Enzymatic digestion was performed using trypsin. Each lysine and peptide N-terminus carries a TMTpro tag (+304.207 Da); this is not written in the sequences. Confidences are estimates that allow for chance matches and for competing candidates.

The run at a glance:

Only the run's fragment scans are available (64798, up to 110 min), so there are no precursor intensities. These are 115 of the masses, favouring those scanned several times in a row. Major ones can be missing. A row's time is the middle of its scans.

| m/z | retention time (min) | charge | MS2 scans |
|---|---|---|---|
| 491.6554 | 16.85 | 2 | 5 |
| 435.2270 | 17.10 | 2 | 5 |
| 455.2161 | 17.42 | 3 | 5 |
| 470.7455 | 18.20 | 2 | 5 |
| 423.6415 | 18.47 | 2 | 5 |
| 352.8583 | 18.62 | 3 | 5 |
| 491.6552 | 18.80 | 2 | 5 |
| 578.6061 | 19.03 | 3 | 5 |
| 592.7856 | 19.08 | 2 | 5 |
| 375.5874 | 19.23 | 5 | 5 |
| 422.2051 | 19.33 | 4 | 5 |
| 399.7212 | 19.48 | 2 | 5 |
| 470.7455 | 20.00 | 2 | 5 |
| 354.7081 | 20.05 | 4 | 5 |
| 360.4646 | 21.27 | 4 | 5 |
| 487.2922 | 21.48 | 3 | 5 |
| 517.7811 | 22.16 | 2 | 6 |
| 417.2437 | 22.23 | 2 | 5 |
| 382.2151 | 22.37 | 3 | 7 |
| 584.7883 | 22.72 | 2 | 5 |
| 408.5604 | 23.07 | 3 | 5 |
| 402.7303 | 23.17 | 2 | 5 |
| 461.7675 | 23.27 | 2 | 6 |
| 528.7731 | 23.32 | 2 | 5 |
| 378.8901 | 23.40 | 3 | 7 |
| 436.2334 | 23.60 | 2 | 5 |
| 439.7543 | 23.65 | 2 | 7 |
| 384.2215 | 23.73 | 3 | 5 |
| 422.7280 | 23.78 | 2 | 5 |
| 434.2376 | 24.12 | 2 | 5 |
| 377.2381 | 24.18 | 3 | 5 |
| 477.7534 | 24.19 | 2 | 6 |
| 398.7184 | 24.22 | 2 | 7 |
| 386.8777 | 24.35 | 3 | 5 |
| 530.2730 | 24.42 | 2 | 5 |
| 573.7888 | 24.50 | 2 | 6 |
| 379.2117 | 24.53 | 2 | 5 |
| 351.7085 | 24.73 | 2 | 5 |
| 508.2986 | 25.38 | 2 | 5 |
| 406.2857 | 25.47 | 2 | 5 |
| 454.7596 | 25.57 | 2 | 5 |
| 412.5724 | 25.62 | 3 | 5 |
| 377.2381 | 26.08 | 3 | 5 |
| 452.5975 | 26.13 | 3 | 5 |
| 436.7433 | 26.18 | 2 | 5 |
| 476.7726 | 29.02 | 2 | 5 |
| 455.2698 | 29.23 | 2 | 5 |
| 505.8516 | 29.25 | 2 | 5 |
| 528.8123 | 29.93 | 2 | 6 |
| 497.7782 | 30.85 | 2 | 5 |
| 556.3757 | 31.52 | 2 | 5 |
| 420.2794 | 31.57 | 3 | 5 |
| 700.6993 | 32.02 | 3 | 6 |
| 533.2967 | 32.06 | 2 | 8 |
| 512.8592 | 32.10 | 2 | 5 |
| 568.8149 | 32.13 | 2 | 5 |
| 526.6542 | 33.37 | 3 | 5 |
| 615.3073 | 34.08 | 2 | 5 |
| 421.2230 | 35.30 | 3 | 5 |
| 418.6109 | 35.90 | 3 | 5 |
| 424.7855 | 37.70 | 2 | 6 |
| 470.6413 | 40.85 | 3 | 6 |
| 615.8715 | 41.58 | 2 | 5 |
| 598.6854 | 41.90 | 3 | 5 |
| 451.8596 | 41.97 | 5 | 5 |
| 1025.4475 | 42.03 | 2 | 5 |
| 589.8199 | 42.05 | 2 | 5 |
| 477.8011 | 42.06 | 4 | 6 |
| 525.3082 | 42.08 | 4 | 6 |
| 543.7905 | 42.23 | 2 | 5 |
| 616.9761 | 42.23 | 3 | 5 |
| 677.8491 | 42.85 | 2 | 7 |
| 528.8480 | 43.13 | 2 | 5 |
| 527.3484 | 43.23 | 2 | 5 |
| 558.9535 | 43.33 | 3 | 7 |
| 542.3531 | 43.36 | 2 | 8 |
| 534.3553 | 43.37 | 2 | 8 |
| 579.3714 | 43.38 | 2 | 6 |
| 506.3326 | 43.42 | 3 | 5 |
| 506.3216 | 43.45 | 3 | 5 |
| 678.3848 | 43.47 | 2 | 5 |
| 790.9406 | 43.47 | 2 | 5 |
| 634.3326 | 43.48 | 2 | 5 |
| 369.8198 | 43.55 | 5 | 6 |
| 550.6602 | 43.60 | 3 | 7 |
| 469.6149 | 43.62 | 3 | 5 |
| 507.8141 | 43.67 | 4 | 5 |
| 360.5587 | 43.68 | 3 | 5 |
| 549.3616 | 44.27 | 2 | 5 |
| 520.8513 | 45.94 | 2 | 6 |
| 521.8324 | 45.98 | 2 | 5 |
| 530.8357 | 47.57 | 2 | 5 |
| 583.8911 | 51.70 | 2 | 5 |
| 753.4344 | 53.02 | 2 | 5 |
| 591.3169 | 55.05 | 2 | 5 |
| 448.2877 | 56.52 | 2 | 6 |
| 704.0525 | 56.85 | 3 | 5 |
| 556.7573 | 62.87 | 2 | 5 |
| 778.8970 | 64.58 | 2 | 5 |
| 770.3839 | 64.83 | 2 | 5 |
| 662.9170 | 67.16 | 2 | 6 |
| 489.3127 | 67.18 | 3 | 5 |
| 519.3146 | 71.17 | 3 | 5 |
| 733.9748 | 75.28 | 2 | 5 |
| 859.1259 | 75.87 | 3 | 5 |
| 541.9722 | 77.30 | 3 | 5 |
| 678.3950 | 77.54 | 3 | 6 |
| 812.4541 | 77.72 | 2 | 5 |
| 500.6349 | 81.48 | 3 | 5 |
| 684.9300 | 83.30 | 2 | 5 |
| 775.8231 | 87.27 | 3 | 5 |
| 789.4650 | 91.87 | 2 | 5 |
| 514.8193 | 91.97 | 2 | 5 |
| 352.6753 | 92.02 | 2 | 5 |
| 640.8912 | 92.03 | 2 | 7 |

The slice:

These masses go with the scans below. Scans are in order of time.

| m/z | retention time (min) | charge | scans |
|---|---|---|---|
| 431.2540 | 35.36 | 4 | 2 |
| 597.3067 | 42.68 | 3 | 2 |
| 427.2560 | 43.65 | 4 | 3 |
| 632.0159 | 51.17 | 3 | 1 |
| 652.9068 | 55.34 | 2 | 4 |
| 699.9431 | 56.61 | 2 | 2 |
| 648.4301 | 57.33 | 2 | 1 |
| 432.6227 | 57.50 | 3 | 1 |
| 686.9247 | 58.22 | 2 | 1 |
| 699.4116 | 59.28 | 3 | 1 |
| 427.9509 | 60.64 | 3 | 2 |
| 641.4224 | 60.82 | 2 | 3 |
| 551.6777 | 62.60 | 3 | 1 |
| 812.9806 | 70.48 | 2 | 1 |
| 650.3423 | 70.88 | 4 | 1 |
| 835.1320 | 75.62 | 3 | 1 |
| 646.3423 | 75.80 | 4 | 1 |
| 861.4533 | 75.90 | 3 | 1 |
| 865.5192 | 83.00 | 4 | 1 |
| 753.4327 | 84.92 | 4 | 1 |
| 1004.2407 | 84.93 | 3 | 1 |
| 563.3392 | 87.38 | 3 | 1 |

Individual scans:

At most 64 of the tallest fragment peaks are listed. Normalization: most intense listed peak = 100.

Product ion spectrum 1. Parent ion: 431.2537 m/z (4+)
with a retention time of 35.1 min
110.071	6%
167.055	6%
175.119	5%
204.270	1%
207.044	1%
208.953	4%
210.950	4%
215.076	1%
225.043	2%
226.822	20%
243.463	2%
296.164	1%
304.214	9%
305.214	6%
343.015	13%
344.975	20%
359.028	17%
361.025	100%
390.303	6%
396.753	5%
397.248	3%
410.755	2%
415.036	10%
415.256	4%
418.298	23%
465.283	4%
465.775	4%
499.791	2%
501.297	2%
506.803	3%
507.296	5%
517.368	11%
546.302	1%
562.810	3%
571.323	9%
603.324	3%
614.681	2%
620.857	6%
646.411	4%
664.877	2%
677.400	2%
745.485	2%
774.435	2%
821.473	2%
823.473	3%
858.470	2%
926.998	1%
Assignments:
- 175.12: y1 +R
- 304.21: y2^2 +K
- 396.75: y4^2 +AN
- 465.28: y5^2 +H
- 603.32: y7^2 +Q[Deamidated]M[Oxidation]
- 418.30: b1 +I
- 517.37: b2 +V
- 646.41: b3 +Q[Deamidated]
- 571.32: y7-64^2
- 390.30: a1
- 415.26: prec-64^4
- 110.07: immonium H
- 305.21: whole tag
ID: IVQ[Deamidated]M[Oxidation]HANKR
Conf.: 0.90
Lower-ranked matches: IVQM[Oxidation]HAN[Deamidated]KR (confidence 0.10)
The site of the modification is ambiguous.

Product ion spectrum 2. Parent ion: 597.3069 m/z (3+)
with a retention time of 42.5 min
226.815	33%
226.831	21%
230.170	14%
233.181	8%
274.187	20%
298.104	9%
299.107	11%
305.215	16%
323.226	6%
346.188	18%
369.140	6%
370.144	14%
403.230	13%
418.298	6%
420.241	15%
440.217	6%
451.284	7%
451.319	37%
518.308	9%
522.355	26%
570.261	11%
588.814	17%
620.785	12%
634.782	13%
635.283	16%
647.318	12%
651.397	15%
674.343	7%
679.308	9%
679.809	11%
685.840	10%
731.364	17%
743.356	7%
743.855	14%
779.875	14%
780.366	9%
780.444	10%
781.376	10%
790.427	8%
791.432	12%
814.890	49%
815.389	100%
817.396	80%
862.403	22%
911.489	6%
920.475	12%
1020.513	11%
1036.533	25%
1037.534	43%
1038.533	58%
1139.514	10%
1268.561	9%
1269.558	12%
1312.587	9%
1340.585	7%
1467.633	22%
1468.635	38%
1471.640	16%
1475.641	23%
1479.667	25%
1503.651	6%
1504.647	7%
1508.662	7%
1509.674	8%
Assignments:
- 451.32: y1 +K
- 522.36: y2 +A
- 651.40: y3 +E
- 780.44: y4 +E
- 911.49: y5 +M
- 685.84: y9^2
- 420.24: b1 +D
- 346.19: b3^2 +RN[Deamidated]
- 440.22: b5^2 +GM
- 1139.51: b7 +ME
- 570.26: b7^2
- 1268.56: b8 +E
- 634.78: b8^2
- 674.34: b3-17
- 731.36: b4-17
- 862.40: b5-17
- 305.22: whole tag
- 635.28: b8^2+i
- 1269.56: b8+i
ID: DRN[Deamidated]GMMEEAK
Conf.: 0.99

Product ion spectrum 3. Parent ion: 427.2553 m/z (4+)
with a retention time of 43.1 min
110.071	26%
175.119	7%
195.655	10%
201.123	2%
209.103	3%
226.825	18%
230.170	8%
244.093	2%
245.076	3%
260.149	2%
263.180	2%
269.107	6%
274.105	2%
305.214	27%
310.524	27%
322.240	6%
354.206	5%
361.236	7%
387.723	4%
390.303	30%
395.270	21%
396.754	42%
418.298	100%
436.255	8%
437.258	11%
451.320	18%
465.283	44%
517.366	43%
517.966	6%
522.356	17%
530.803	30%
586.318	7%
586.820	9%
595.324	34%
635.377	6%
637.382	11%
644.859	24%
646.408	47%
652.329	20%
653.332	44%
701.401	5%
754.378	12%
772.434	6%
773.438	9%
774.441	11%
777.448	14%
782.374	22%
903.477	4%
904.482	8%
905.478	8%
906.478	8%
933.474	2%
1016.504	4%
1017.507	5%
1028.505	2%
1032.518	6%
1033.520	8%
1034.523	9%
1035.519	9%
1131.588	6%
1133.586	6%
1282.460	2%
Compared with scan 1, this peptide measures about 15.99 Da lighter. Recurring here: that scan's b1, b2, b3, y1, y4^2 and y5^2. Shifted by that mass, divided by the ion's charge: scan 1's y7^2 to 595.32.
Assignments:
- 175.12: y1 +R
- 361.24: y3^2 +NK
- 396.75: y4^2 +A
- 465.28: y5^2 +H
- 310.52: y5^3
- 530.80: y6^2 +M
- 354.21: y6^3
- 595.32: y7^2 +Q[Deamidated]
- 644.86: y8^2 +V
- 418.30: b1 +I
- 517.37: b2 +V
- 646.41: b3 +Q[Deamidated]
- 777.45: b4 +M
- 390.30: a1
- 209.10: int(HA)
- 269.11: int(MH)
- 110.07: immonium H
- 305.21: whole tag
ID: IVQ[Deamidated]MHANKR
Conf.: 0.99

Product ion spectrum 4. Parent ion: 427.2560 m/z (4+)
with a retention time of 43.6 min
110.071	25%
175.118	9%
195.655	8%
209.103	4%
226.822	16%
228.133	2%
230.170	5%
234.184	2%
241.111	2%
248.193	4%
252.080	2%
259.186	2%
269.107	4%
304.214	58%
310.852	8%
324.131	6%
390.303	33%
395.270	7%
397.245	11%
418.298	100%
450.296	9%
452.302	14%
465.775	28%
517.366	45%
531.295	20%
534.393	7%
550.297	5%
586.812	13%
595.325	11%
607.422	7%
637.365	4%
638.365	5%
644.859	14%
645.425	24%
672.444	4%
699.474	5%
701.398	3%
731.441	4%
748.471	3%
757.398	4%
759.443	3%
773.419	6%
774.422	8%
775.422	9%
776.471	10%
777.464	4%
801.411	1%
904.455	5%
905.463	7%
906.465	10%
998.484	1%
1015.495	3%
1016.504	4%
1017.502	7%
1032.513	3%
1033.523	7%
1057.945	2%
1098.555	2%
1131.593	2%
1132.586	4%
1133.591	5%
The same precursor as scan 3. A modification may sit on another residue here, which would move the fragments between the two sites. Shared peaks include that scan's b1, b2, y1, y7^2 and y8^2.
Assignments:
- 175.12: y1 +R
- 607.42: y2 +K
- 304.21: y2^2
- 397.25: y4^2 +AN[Deamidated]
- 465.78: y5^2 +H
- 310.85: y5^3
- 531.30: y6^2 +M
- 595.33: y7^2 +Q
- 644.86: y8^2 +V
- 418.30: b1 +I
- 517.37: b2 +V
- 645.43: b3 +Q
- 776.47: b4 +M
- 550.30: b7^2 +HAN[Deamidated]
- 586.81: y7-17^2
- 759.44: b4-17
- 390.30: a1
- 748.47: a4
- 209.10: int(HA)
- 228.13: int(VQ)
- 241.11: int(MH-28)
- 269.11: int(MH)
- 324.13: int(HAN[Deamidated])
- 110.07: immonium H
ID: IVQMHAN[Deamidated]KR
Conf.: 0.99

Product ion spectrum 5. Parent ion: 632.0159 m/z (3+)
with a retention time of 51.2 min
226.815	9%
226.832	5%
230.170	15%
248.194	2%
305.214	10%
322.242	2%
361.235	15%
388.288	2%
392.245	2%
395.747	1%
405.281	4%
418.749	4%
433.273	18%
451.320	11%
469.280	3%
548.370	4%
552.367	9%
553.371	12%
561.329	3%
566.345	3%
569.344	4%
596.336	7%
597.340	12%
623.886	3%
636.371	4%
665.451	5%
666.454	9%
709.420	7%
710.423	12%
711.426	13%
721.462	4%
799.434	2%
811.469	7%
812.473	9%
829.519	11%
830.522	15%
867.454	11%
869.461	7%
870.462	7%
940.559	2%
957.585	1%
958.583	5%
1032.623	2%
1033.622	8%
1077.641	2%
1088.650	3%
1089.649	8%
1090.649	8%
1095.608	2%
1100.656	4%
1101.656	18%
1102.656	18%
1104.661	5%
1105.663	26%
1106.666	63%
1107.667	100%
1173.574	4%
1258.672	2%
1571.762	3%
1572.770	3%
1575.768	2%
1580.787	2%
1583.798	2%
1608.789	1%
Assignments:
- 721.46: y4
- 361.24: y4^2
- 418.75: y5^2 +N[Deamidated]
- 1095.61: y8 +SAT
- 1258.67: y9 +Y
- 392.25: b1 +S
- 636.37: b3 +ML
- 799.43: b4 +Y
- 1173.57: b8
- 305.21: whole tag
ID: SMLYSATN[Deamidated]GGKR
Conf.: 0.70
Lower-ranked matches: none of these (confidence 0.30)

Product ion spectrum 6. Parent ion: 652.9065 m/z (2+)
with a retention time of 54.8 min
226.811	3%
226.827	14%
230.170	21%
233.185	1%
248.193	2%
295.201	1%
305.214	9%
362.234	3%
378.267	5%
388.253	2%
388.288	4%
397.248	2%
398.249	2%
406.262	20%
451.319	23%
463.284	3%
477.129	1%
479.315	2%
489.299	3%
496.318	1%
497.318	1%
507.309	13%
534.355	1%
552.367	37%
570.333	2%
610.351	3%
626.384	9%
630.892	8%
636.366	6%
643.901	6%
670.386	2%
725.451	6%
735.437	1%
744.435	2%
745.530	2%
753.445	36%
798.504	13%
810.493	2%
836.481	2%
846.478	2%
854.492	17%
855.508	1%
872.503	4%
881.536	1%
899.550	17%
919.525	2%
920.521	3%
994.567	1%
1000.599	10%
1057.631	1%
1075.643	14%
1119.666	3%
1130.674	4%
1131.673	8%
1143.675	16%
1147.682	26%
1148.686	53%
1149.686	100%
Assignments: no assignments
ID: not identified

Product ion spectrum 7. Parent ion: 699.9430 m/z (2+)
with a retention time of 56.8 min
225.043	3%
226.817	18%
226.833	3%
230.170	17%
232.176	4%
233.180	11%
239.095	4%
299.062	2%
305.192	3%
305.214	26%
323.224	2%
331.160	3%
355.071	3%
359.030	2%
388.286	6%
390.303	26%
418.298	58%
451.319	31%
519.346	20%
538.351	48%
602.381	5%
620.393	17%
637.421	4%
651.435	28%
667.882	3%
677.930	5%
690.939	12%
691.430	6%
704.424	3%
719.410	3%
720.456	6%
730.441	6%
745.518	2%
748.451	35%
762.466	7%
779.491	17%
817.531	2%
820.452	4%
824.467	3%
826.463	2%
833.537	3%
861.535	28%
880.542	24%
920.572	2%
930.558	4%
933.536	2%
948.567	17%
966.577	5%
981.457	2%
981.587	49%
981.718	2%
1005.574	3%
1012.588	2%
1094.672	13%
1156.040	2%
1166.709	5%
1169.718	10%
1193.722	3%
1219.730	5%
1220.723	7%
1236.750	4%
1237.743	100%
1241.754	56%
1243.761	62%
Assignments:
- 451.32: y1 +K
- 538.35: y2 +S
- 651.44: y3 +L
- 779.49: y4 +Q
- 880.54: y5 +T
- 981.59: y6 +T
- 418.30: b1 +I
- 519.35: b2 +T
- 620.39: b3 +T
- 748.45: b4 +Q
- 861.54: b5 +L
- 948.57: b6 +S
- 762.47: y4-17
- 602.38: b3-18
- 730.44: b4-18
- 930.56: b6-18
- 390.30: a1
- 720.46: a4
- 833.54: a5
- 920.57: a6
- 690.94: prec-18^2
- 691.43: prec-17^2
- 331.16: int(TTQ)
- 305.21: whole tag
ID: ITTQLSK
Conf.: 0.99

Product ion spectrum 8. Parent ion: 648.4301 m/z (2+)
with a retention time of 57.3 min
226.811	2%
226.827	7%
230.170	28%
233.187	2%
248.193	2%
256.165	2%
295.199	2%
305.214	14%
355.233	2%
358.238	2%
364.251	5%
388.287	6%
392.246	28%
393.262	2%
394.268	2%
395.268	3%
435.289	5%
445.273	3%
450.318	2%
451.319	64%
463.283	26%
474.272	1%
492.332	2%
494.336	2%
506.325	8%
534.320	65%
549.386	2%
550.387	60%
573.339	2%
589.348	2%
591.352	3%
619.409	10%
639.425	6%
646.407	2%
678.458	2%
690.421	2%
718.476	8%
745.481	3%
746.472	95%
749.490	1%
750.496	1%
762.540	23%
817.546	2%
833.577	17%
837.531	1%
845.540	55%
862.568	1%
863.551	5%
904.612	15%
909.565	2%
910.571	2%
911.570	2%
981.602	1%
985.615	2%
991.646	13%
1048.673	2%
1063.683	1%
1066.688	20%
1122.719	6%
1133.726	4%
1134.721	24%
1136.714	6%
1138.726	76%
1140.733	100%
Assignments:
- 451.32: y1 +K
- 550.39: y2 +V
- 762.54: y4 +LV
- 833.58: y5 +A
- 904.61: y6 +A
- 392.25: b1 +S
- 463.28: b2 +A
- 534.32: b3 +A
- 746.47: b5 +LV
- 845.54: b6 +V
- 445.27: b2-18
- 364.25: a1
- 435.29: a2
- 506.33: a3
- 718.48: a5
- 817.55: a6
- 639.43: prec-18^2
- 256.17: int(AAL)
- 355.23: int(AALV)
- 305.21: whole tag
ID: SAALVVK
Conf.: 0.95

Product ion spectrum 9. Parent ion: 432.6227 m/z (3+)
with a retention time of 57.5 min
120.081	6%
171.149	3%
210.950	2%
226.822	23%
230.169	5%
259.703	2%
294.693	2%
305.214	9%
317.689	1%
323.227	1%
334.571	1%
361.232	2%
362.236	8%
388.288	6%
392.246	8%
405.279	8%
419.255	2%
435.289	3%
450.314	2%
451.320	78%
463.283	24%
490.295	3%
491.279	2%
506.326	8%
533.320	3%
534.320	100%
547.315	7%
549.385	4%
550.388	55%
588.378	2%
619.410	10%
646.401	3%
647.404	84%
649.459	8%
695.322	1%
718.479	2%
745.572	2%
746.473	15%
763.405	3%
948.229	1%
Same neutral mass as scan 8, at another charge and at about the same time. The peaks in common include that scan's b1, b2, b3, b5, y1 and y2.
Assignments:
- 451.32: y1 +K
- 550.39: y2 +V
- 649.46: y3 +V
- 392.25: b1 +S
- 463.28: b2 +A
- 534.32: b3 +A
- 647.40: b4 +L
- 746.47: b5 +V
- 435.29: a2
- 506.33: a3
- 619.41: a4
- 718.48: a5
- 305.21: whole tag
ID: SAALVVK
Conf.: 0.98

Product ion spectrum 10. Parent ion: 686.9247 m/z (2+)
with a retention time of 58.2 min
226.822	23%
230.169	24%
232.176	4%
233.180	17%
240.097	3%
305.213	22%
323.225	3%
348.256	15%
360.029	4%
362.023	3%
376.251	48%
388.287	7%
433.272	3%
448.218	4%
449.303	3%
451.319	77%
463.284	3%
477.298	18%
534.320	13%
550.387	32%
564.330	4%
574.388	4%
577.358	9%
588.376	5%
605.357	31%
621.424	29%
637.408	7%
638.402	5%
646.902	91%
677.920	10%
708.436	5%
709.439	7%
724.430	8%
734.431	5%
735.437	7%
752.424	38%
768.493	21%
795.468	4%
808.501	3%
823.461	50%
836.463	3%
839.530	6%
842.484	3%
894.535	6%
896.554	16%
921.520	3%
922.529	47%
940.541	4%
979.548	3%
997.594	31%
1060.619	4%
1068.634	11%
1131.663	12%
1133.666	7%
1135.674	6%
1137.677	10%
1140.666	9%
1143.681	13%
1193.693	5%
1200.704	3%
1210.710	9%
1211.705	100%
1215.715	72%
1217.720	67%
Assignments:
- 451.32: y1 +K
- 550.39: y2 +V
- 621.42: y3 +A
- 768.49: y4 +F
- 839.53: y5 +A
- 896.55: y6 +G
- 997.59: y7 +T
- 376.25: b1 +A
- 477.30: b2 +T
- 534.32: b3 +G
- 605.36: b4 +A
- 752.42: b5 +F
- 823.46: b6 +A
- 922.53: b7 +V
- 348.26: a1
- 449.30: a2
- 577.36: a4
- 724.43: a5
- 795.47: a6
- 894.54: a7
- 677.92: prec-18^2
- 305.21: whole tag
ID: ATGAFAVK
Conf.: 0.99

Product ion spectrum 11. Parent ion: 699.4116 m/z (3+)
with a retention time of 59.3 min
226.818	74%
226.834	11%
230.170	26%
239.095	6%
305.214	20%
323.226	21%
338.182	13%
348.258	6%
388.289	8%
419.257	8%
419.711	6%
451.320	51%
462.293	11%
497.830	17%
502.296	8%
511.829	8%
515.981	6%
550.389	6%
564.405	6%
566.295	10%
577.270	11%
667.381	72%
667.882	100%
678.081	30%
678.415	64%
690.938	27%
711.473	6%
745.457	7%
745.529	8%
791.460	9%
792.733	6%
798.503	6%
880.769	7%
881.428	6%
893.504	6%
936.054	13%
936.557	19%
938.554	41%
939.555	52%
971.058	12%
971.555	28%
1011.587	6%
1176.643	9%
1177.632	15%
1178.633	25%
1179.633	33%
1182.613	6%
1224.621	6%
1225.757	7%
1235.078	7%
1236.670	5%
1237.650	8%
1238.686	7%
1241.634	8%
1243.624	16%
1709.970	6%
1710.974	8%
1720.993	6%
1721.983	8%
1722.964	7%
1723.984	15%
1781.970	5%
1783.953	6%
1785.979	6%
Assignments:
- 451.32: y1 +K
- 564.41: y2 +I
- 711.47: y3 +F
- 798.50: y4 +S
- 462.29: b3^2 +GKE
- 511.83: b4^2 +V
- 678.08: prec-64^3
- 305.21: whole tag
- 678.42: prec-64^3+i
ID: GKEVM[Oxidation]ESFIK
Conf.: 0.90

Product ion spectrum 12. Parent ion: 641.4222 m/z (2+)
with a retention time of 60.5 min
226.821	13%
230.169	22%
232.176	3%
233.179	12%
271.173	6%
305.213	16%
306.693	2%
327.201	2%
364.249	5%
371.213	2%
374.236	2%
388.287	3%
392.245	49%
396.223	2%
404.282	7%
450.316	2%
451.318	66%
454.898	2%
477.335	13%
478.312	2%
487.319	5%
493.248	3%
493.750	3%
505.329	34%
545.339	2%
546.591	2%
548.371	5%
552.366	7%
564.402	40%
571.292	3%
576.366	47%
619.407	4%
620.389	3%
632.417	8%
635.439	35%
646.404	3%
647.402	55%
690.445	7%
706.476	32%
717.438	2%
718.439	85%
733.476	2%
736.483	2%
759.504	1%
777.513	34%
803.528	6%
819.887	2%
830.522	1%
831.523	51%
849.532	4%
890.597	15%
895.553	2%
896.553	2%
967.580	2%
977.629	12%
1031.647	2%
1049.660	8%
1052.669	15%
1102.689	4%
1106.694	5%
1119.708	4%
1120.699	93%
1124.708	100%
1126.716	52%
Assignments:
- 451.32: y1 +K
- 564.40: y2 +I
- 635.44: y3 +A
- 706.48: y4 +A
- 777.51: y5 +A
- 890.60: y6 +I
- 392.25: b1 +S
- 505.33: b2 +I
- 576.37: b3 +A
- 647.40: b4 +A
- 718.44: b5 +A
- 831.52: b6 +I
- 487.32: b2-18
- 364.25: a1
- 477.34: a2
- 548.37: a3
- 619.41: a4
- 690.45: a5
- 803.53: a6
- 632.42: prec-18^2
- 327.20: int(IAAA)
- 305.21: whole tag
ID: SIAAAIK
Conf.: 0.99

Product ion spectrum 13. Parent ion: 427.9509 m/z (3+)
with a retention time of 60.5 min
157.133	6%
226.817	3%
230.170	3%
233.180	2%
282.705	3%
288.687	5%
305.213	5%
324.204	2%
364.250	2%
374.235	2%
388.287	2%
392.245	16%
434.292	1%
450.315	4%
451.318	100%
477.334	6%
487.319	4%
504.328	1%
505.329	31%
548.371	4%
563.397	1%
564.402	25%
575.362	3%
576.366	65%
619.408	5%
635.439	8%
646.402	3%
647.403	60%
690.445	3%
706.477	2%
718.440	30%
Same neutral mass as scan 12, at another charge and at about the same time. Recurring here: that scan's b2, b3, b4, b5, y1, y2, y3 and y4.
Assignments:
- 451.32: y1 +K
- 564.40: y2 +I
- 282.71: y2^2
- 635.44: y3 +A
- 706.48: y4 +A
- 392.25: b1 +S
- 505.33: b2 +I
- 576.37: b3 +A
- 647.40: b4 +A
- 718.44: b5 +A
- 434.29: y1-17
- 487.32: b2-18
- 364.25: a1
- 477.33: a2
- 548.37: a3
- 619.41: a4
- 690.45: a5
- 305.21: whole tag
ID: SIAAAIK
Conf.: 0.99

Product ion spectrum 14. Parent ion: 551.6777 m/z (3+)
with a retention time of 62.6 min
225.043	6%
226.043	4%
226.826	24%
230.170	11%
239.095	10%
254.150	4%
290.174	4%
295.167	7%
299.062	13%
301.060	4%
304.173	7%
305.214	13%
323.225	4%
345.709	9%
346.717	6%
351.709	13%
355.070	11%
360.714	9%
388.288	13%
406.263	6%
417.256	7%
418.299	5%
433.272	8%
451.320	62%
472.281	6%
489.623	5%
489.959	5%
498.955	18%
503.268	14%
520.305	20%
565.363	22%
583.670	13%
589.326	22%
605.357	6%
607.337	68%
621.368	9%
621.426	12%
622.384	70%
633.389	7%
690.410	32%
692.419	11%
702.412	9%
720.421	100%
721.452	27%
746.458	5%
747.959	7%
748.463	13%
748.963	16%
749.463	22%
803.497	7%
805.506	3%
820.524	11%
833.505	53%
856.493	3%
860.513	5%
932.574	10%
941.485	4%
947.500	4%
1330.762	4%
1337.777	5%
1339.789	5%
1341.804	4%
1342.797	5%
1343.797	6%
Assignments:
- 451.32: y1 +K
- 565.36: y2 +N
- 622.38: y3 +G
- 721.45: y4 +V
- 820.52: y5 +V
- 406.26: b1 +T
- 520.31: b2 +N
- 607.34: b3 +S
- 720.42: b4 +I
- 833.51: b5 +I
- 932.57: b6 +V
- 605.36: y3-17
- 803.50: y5-17
- 589.33: b3-18
- 702.41: b4-18
- 805.51: a5
- 305.21: whole tag
ID: TNSIIVVGNK
Conf.: 0.99

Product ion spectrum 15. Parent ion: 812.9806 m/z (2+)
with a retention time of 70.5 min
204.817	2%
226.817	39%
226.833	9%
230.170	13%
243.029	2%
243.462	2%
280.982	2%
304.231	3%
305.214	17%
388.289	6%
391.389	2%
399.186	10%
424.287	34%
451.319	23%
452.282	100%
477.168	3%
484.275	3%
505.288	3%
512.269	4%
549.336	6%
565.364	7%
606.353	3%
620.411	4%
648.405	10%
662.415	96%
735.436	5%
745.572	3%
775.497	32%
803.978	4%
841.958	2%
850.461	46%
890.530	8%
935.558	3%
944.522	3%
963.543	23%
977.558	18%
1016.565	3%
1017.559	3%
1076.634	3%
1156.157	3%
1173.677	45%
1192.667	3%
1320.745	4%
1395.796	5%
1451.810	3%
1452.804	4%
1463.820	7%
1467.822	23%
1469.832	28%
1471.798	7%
Assignments:
- 451.32: y1 +K
- 565.36: y2 +N
- 662.42: y3 +P
- 775.50: y4 +L
- 890.53: y5 +D
- 977.56: y6 +S
- 1076.63: y7 +V
- 1173.68: y8 +P
- 452.28: b1 +F
- 549.34: b2 +P
- 648.41: b3 +V
- 735.44: b4 +S
- 850.46: b5 +D
- 963.54: b6 +L
- 424.29: a1
- 620.41: a3
- 803.98: prec-18^2
- 399.19: int(PVSD)
- 512.27: int(PVSDL)
- 305.21: whole tag
ID: FPVSDLPNK
Conf.: 0.99

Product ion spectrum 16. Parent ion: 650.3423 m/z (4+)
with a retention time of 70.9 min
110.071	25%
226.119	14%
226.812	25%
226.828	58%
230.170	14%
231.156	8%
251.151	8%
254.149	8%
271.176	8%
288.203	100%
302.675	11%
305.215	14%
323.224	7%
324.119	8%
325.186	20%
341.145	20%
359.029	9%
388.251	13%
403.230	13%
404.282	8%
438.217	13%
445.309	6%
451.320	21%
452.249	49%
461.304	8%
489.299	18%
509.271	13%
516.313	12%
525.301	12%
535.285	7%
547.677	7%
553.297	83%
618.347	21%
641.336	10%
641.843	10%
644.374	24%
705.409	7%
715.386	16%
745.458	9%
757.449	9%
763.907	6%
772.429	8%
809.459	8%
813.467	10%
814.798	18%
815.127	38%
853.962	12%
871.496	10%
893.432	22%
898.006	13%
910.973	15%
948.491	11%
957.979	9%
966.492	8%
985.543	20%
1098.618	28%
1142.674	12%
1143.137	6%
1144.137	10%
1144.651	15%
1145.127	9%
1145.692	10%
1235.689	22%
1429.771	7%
Assignments:
- 288.20: y2 +LR
- 403.23: y3 +D
- 516.31: y4 +L
- 644.37: y5 +Q
- 757.45: y6 +L
- 871.50: y7 +N
- 985.54: y8 +N
- 1098.62: y9 +L
- 1235.69: y10 +H
- 618.35: y10^2
- 1429.77: y12 +GH
- 715.39: y12^2
- 910.97: y15^2 +DYI
- 452.25: b1 +M[Oxidation]
- 553.30: b2 +T
- 893.43: b5 +PQD
- 271.18: y2-17
- 966.49: y16-17^2
- 489.30: b2-64
- 535.29: b2-18
- 525.30: a2
- 226.12: int(PQ)
- 251.15: int(HL)
- 341.15: int(PQD)
- 110.07: immonium H
- 305.22: whole tag
ID: M[Oxidation]TPQDYIGHHLNNLQLDLR
Conf.: 0.99

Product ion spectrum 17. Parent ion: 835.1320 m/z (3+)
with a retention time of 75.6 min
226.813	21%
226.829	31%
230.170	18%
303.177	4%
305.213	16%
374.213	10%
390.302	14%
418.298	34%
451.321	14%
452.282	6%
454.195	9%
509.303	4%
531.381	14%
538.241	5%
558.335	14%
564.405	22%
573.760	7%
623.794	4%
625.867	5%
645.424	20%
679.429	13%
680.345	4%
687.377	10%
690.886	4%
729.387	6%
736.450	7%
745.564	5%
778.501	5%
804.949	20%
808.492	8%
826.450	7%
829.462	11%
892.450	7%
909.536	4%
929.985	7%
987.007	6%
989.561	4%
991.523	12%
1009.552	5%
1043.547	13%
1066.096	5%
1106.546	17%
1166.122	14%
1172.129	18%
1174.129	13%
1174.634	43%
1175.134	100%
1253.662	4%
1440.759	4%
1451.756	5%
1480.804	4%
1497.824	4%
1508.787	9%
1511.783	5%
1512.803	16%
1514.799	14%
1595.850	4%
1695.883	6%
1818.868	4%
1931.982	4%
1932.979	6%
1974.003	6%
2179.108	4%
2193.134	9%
Assignments:
- 303.18: y2 +QR
- 374.21: y3 +A
- 558.34: y5 +AI
- 687.38: y6 +E
- 625.87: y8^2 +MK
- 1480.80: y10 +TE
- 929.99: y13^2 +YTN
- 987.01: y14^2 +N
- 1043.55: y15^2 +L
- 418.30: b1 +I
- 531.38: b2 +L
- 645.42: b3 +N
- 808.49: b4 +Y
- 909.54: b5 +T
- 1253.66: b8 +NTE
- 390.30: a1
- 829.46: prec-17^3
- 305.21: whole tag
ID: ILNYTNTEMKEAIAQR
Conf.: 0.99

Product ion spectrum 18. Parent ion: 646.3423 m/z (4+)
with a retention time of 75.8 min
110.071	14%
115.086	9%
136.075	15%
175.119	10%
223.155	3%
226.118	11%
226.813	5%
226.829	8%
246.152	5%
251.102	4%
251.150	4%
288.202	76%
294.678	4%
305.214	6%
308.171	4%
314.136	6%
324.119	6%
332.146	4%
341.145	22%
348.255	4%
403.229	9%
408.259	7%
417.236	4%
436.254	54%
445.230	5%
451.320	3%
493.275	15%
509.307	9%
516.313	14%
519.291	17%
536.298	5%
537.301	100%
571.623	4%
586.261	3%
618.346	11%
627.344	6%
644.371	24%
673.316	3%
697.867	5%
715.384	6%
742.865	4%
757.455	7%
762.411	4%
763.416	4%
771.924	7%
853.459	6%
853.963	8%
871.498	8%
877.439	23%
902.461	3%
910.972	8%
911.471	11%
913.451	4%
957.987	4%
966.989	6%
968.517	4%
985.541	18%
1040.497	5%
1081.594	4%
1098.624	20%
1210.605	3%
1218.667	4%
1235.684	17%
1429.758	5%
Relative to scan 16, this peptide measures about 16.00 Da lighter. The peaks in common include scan 16's y7, y8, y9, y10, y10^2, y12, y12^2 and y15^2. Moved by the same mass: scan 16's b1 to 436.25, b2 to 537.30, b5 to 877.44.
Assignments:
- 175.12: y1 +R
- 288.20: y2 +L
- 403.23: y3 +D
- 516.31: y4 +L
- 644.37: y5 +Q
- 757.46: y6 +L
- 871.50: y7 +N
- 985.54: y8 +N
- 493.28: y8^2
- 1098.62: y9 +L
- 1235.68: y10 +H
- 618.35: y10^2
- 1429.76: y12 +GH
- 715.38: y12^2
- 771.92: y13^2 +I
- 853.46: y14^2 +Y
- 910.97: y15^2 +D
- 436.25: b1 +M
- 537.30: b2 +T
- 762.41: b4 +PQ
- 877.44: b5 +D
- 1040.50: b6 +Y
- 1210.61: b8 +IG
- 742.87: b10^2 +HH
- 913.45: b13^2 +LNN
- 627.34: y5-17
- 968.52: y8-17
- 1081.59: y9-17
- 1218.67: y10-17
- 763.42: y13-17^2
- 902.46: y15-17^2
- 519.29: b2-18
- 408.26: a1
- 509.31: a2
- 223.16: int(HL-28)
- 226.12: int(PQ)
- 251.15: int(HL)
- 308.17: int(IGH)
- 332.15: int(GHH)
- 341.15: int(PQD)
- 445.23: int(IGHH)
- 110.07: immonium H
- 136.08: immonium Y
- 305.21: whole tag
- 853.96: y14^2+i
- 911.47: y15^2+i
ID: MTPQDYIGHHLNNLQLDLR
Conf.: 0.99

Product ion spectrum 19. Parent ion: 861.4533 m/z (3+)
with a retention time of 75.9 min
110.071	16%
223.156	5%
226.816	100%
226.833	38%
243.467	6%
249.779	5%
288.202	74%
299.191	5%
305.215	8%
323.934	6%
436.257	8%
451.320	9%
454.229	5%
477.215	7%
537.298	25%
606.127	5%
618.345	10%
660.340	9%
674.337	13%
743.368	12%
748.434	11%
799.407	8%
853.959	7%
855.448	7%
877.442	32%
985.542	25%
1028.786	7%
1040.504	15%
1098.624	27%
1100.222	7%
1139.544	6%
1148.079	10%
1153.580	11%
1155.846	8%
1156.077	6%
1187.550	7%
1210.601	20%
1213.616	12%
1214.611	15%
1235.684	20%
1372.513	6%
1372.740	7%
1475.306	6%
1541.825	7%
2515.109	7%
Same neutral mass as scan 18, in a different charge state and at about the same time. Recurring here: scan 18's b5, b6, b8, y2, y8, y9, y10 and y10^2.
Assignments:
- 288.20: y2 +LR
- 985.54: y8
- 1098.62: y9 +L
- 1235.68: y10 +H
- 618.35: y10^2
- 1372.74: y11 +H
- 436.26: b1 +M
- 537.30: b2 +T
- 877.44: b5 +PQD
- 1040.50: b6 +Y
- 1153.58: b7 +I
- 1210.60: b8 +G
- 674.34: b9^2 +H
- 799.41: b11^2 +HL
- 1148.08: b17^2
- 855.45: prec-18^3
- 110.07: immonium H
- 305.22: whole tag
ID: MTPQDYIGHHLNNLQLDLR
Conf.: 0.99

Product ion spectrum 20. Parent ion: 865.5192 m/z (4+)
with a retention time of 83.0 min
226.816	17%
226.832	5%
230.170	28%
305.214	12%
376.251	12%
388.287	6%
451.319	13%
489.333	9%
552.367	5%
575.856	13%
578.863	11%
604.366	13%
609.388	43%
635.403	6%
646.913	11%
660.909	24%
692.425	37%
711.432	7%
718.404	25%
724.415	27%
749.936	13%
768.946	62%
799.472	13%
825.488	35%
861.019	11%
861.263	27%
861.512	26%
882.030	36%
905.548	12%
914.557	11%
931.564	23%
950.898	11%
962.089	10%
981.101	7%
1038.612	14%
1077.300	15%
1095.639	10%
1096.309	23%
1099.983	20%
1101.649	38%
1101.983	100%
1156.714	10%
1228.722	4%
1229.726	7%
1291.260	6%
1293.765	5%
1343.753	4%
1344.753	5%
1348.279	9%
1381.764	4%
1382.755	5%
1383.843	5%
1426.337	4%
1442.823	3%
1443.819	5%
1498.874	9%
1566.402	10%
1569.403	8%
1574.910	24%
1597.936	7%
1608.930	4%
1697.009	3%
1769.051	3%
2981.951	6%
Assignments:
- 451.32: y1 +K
- 552.37: y2 +T
- 609.39: y3 +G
- 724.42: y4 +D
- 1156.71: y5 +K
- 578.86: y5^2
- 635.40: y6^2 +L
- 1383.84: y7 +N
- 692.43: y7^2
- 1498.87: y8 +D
- 749.94: y8^2
- 1597.94: y9 +V
- 799.47: y9^2
- 1697.01: y10 +V
- 905.55: y11^2 +L
- 962.09: y12^2 +I
- 914.56: y17^3
- 376.25: b1 +A
- 489.33: b2 +L
- 718.40: b4 +ND
- 575.86: b5^2 +K
- 604.37: b6^2 +G
- 660.91: b7^2 +I
- 711.43: b8^2 +T
- 768.95: b9^2 +D
- 825.49: b10^2 +I
- 882.03: b11^2 +L
- 931.56: b12^2 +V
- 981.10: b13^2 +V
- 1038.61: b14^2 +D
- 1095.64: b15^2 +N
- 950.90: b18^3 +LKD
- 861.02: prec-18^4
- 861.26: prec-17^4
- 305.21: whole tag
- 861.51: prec-17^4+i
ID: ALNDKGITDILVVDNLKDGTK
Conf.: 0.99

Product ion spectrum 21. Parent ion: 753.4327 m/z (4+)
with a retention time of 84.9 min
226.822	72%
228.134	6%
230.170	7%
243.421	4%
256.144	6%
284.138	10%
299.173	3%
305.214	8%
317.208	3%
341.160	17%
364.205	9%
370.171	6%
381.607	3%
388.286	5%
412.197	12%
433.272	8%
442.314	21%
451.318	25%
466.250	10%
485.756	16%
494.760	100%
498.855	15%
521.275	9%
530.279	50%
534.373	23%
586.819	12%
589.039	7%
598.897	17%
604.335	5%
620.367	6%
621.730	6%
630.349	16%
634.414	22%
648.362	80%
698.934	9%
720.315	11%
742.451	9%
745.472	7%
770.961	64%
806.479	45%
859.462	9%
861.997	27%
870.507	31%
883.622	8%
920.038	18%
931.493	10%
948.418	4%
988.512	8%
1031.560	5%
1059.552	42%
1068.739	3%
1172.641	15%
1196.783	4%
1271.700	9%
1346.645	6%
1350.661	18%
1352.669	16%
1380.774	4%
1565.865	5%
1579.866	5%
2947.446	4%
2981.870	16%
Assignments:
- 451.32: y1 +K
- 883.62: y2 +K
- 442.31: y2^2
- 498.86: y3^2 +L
- 534.37: y4^2 +A
- 1196.78: y5 +E
- 598.90: y5^2
- 634.41: y6^2 +A
- 698.93: y7^2 +E
- 742.45: y8^2 +S
- 770.96: y9^2 +G
- 806.48: y10^2 +A
- 870.51: y11^2 +Q
- 920.04: y12^2 +V
- 433.27: b1 +Q
- 648.36: b4 +GGT
- 931.49: b6 +PW
- 988.51: b7 +G
- 1059.55: b8 +A
- 1172.64: b9 +L
- 1271.70: b10 +V
- 862.00: y11-17^2
- 630.35: b4-18
- 620.37: a4
- 1031.56: a8
- 228.13: int(VQ)
- 256.14: int(PW-28)
- 284.14: int(PW)
- 341.16: int(PWG)
- 412.20: int(PWGA)
- 305.21: whole tag
ID: QGGTPWGALVQAGSEAEALKK
Conf.: 0.99

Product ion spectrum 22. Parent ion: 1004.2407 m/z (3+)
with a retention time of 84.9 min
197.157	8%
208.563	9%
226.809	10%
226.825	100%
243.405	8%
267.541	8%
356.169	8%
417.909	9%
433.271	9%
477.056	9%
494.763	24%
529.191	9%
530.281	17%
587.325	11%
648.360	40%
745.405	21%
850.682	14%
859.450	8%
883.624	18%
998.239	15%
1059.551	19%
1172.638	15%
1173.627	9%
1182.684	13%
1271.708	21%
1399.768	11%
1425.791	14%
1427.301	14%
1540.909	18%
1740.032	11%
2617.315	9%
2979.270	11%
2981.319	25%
Same neutral mass as scan 21, in a different charge state and at about the same time. The peaks in common include scan 21's b1, b4, b8, b9, b10 and y2.
Assignments:
- 883.62: y2 +KK
- 1540.91: y9
- 1740.03: y11 +QA
- 433.27: b1 +Q
- 648.36: b4 +GGT
- 745.41: b5 +P
- 1059.55: b8 +WGA
- 1172.64: b9 +L
- 1271.71: b10 +V
- 1399.77: b11 +Q
- 530.28: b3-17
- 998.24: prec-18^3
ID: QGGTPWGALVQAGSEAEALKK
Conf.: 0.90

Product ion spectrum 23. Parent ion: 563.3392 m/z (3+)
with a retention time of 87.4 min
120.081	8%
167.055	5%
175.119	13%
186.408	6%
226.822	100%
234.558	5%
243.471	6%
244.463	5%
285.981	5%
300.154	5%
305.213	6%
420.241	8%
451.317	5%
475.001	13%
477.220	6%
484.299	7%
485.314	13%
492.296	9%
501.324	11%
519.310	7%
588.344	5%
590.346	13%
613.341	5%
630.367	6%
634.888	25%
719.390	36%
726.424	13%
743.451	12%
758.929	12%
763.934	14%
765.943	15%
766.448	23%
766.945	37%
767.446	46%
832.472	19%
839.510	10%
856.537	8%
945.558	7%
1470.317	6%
Assignments:
- 175.12: y1 +R
- 501.32: y4 +GLR
- 630.37: y5 +E
- 743.45: y6 +L
- 856.54: y7 +L
- 485.31: y8^2 +I
- 634.89: y11^2 +VAE
- 420.24: b1 +D
- 519.31: b2 +V
- 590.35: b3 +A
- 719.39: b4 +E
- 832.47: b5 +I
- 945.56: b6 +L
- 484.30: y4-17
- 613.34: y5-17
- 726.42: y6-17
- 839.51: y7-17
- 300.15: int(VAE)
- 305.21: whole tag
ID: DVAEILLEGLRR
Conf.: 0.99

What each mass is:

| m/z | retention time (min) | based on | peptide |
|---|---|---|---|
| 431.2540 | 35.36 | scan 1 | IVQ[Deamidated]M[Oxidation]HANKR (site uncertain) |
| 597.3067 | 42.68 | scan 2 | DRN[Deamidated]GMMEEAK |
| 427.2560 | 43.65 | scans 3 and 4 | IVQMHAN[Deamidated]KR |
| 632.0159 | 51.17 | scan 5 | SMLYSATN[Deamidated]GGKR (uncertain) |
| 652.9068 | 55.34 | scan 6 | unassigned |
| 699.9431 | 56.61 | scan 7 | ITTQLSK |
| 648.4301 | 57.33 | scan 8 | SAALVVK |
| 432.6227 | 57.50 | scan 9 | SAALVVK |
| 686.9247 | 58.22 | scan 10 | ATGAFAVK |
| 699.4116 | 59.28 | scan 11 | GKEVM[Oxidation]ESFIK |
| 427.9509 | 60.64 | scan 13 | SIAAAIK |
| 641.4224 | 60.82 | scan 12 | SIAAAIK |
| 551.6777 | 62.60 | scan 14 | TNSIIVVGNK |
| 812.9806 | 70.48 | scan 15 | FPVSDLPNK |
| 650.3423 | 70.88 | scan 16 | M[Oxidation]TPQDYIGHHLNNLQLDLR |
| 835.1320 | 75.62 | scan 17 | ILNYTNTEMKEAIAQR |
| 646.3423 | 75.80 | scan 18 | MTPQDYIGHHLNNLQLDLR |
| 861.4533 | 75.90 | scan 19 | MTPQDYIGHHLNNLQLDLR |
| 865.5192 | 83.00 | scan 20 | ALNDKGITDILVVDNLKDGTK |
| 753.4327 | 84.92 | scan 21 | QGGTPWGALVQAGSEAEALKK |
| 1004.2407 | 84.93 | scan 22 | QGGTPWGALVQAGSEAEALKK |
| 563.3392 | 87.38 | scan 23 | DVAEILLEGLRR |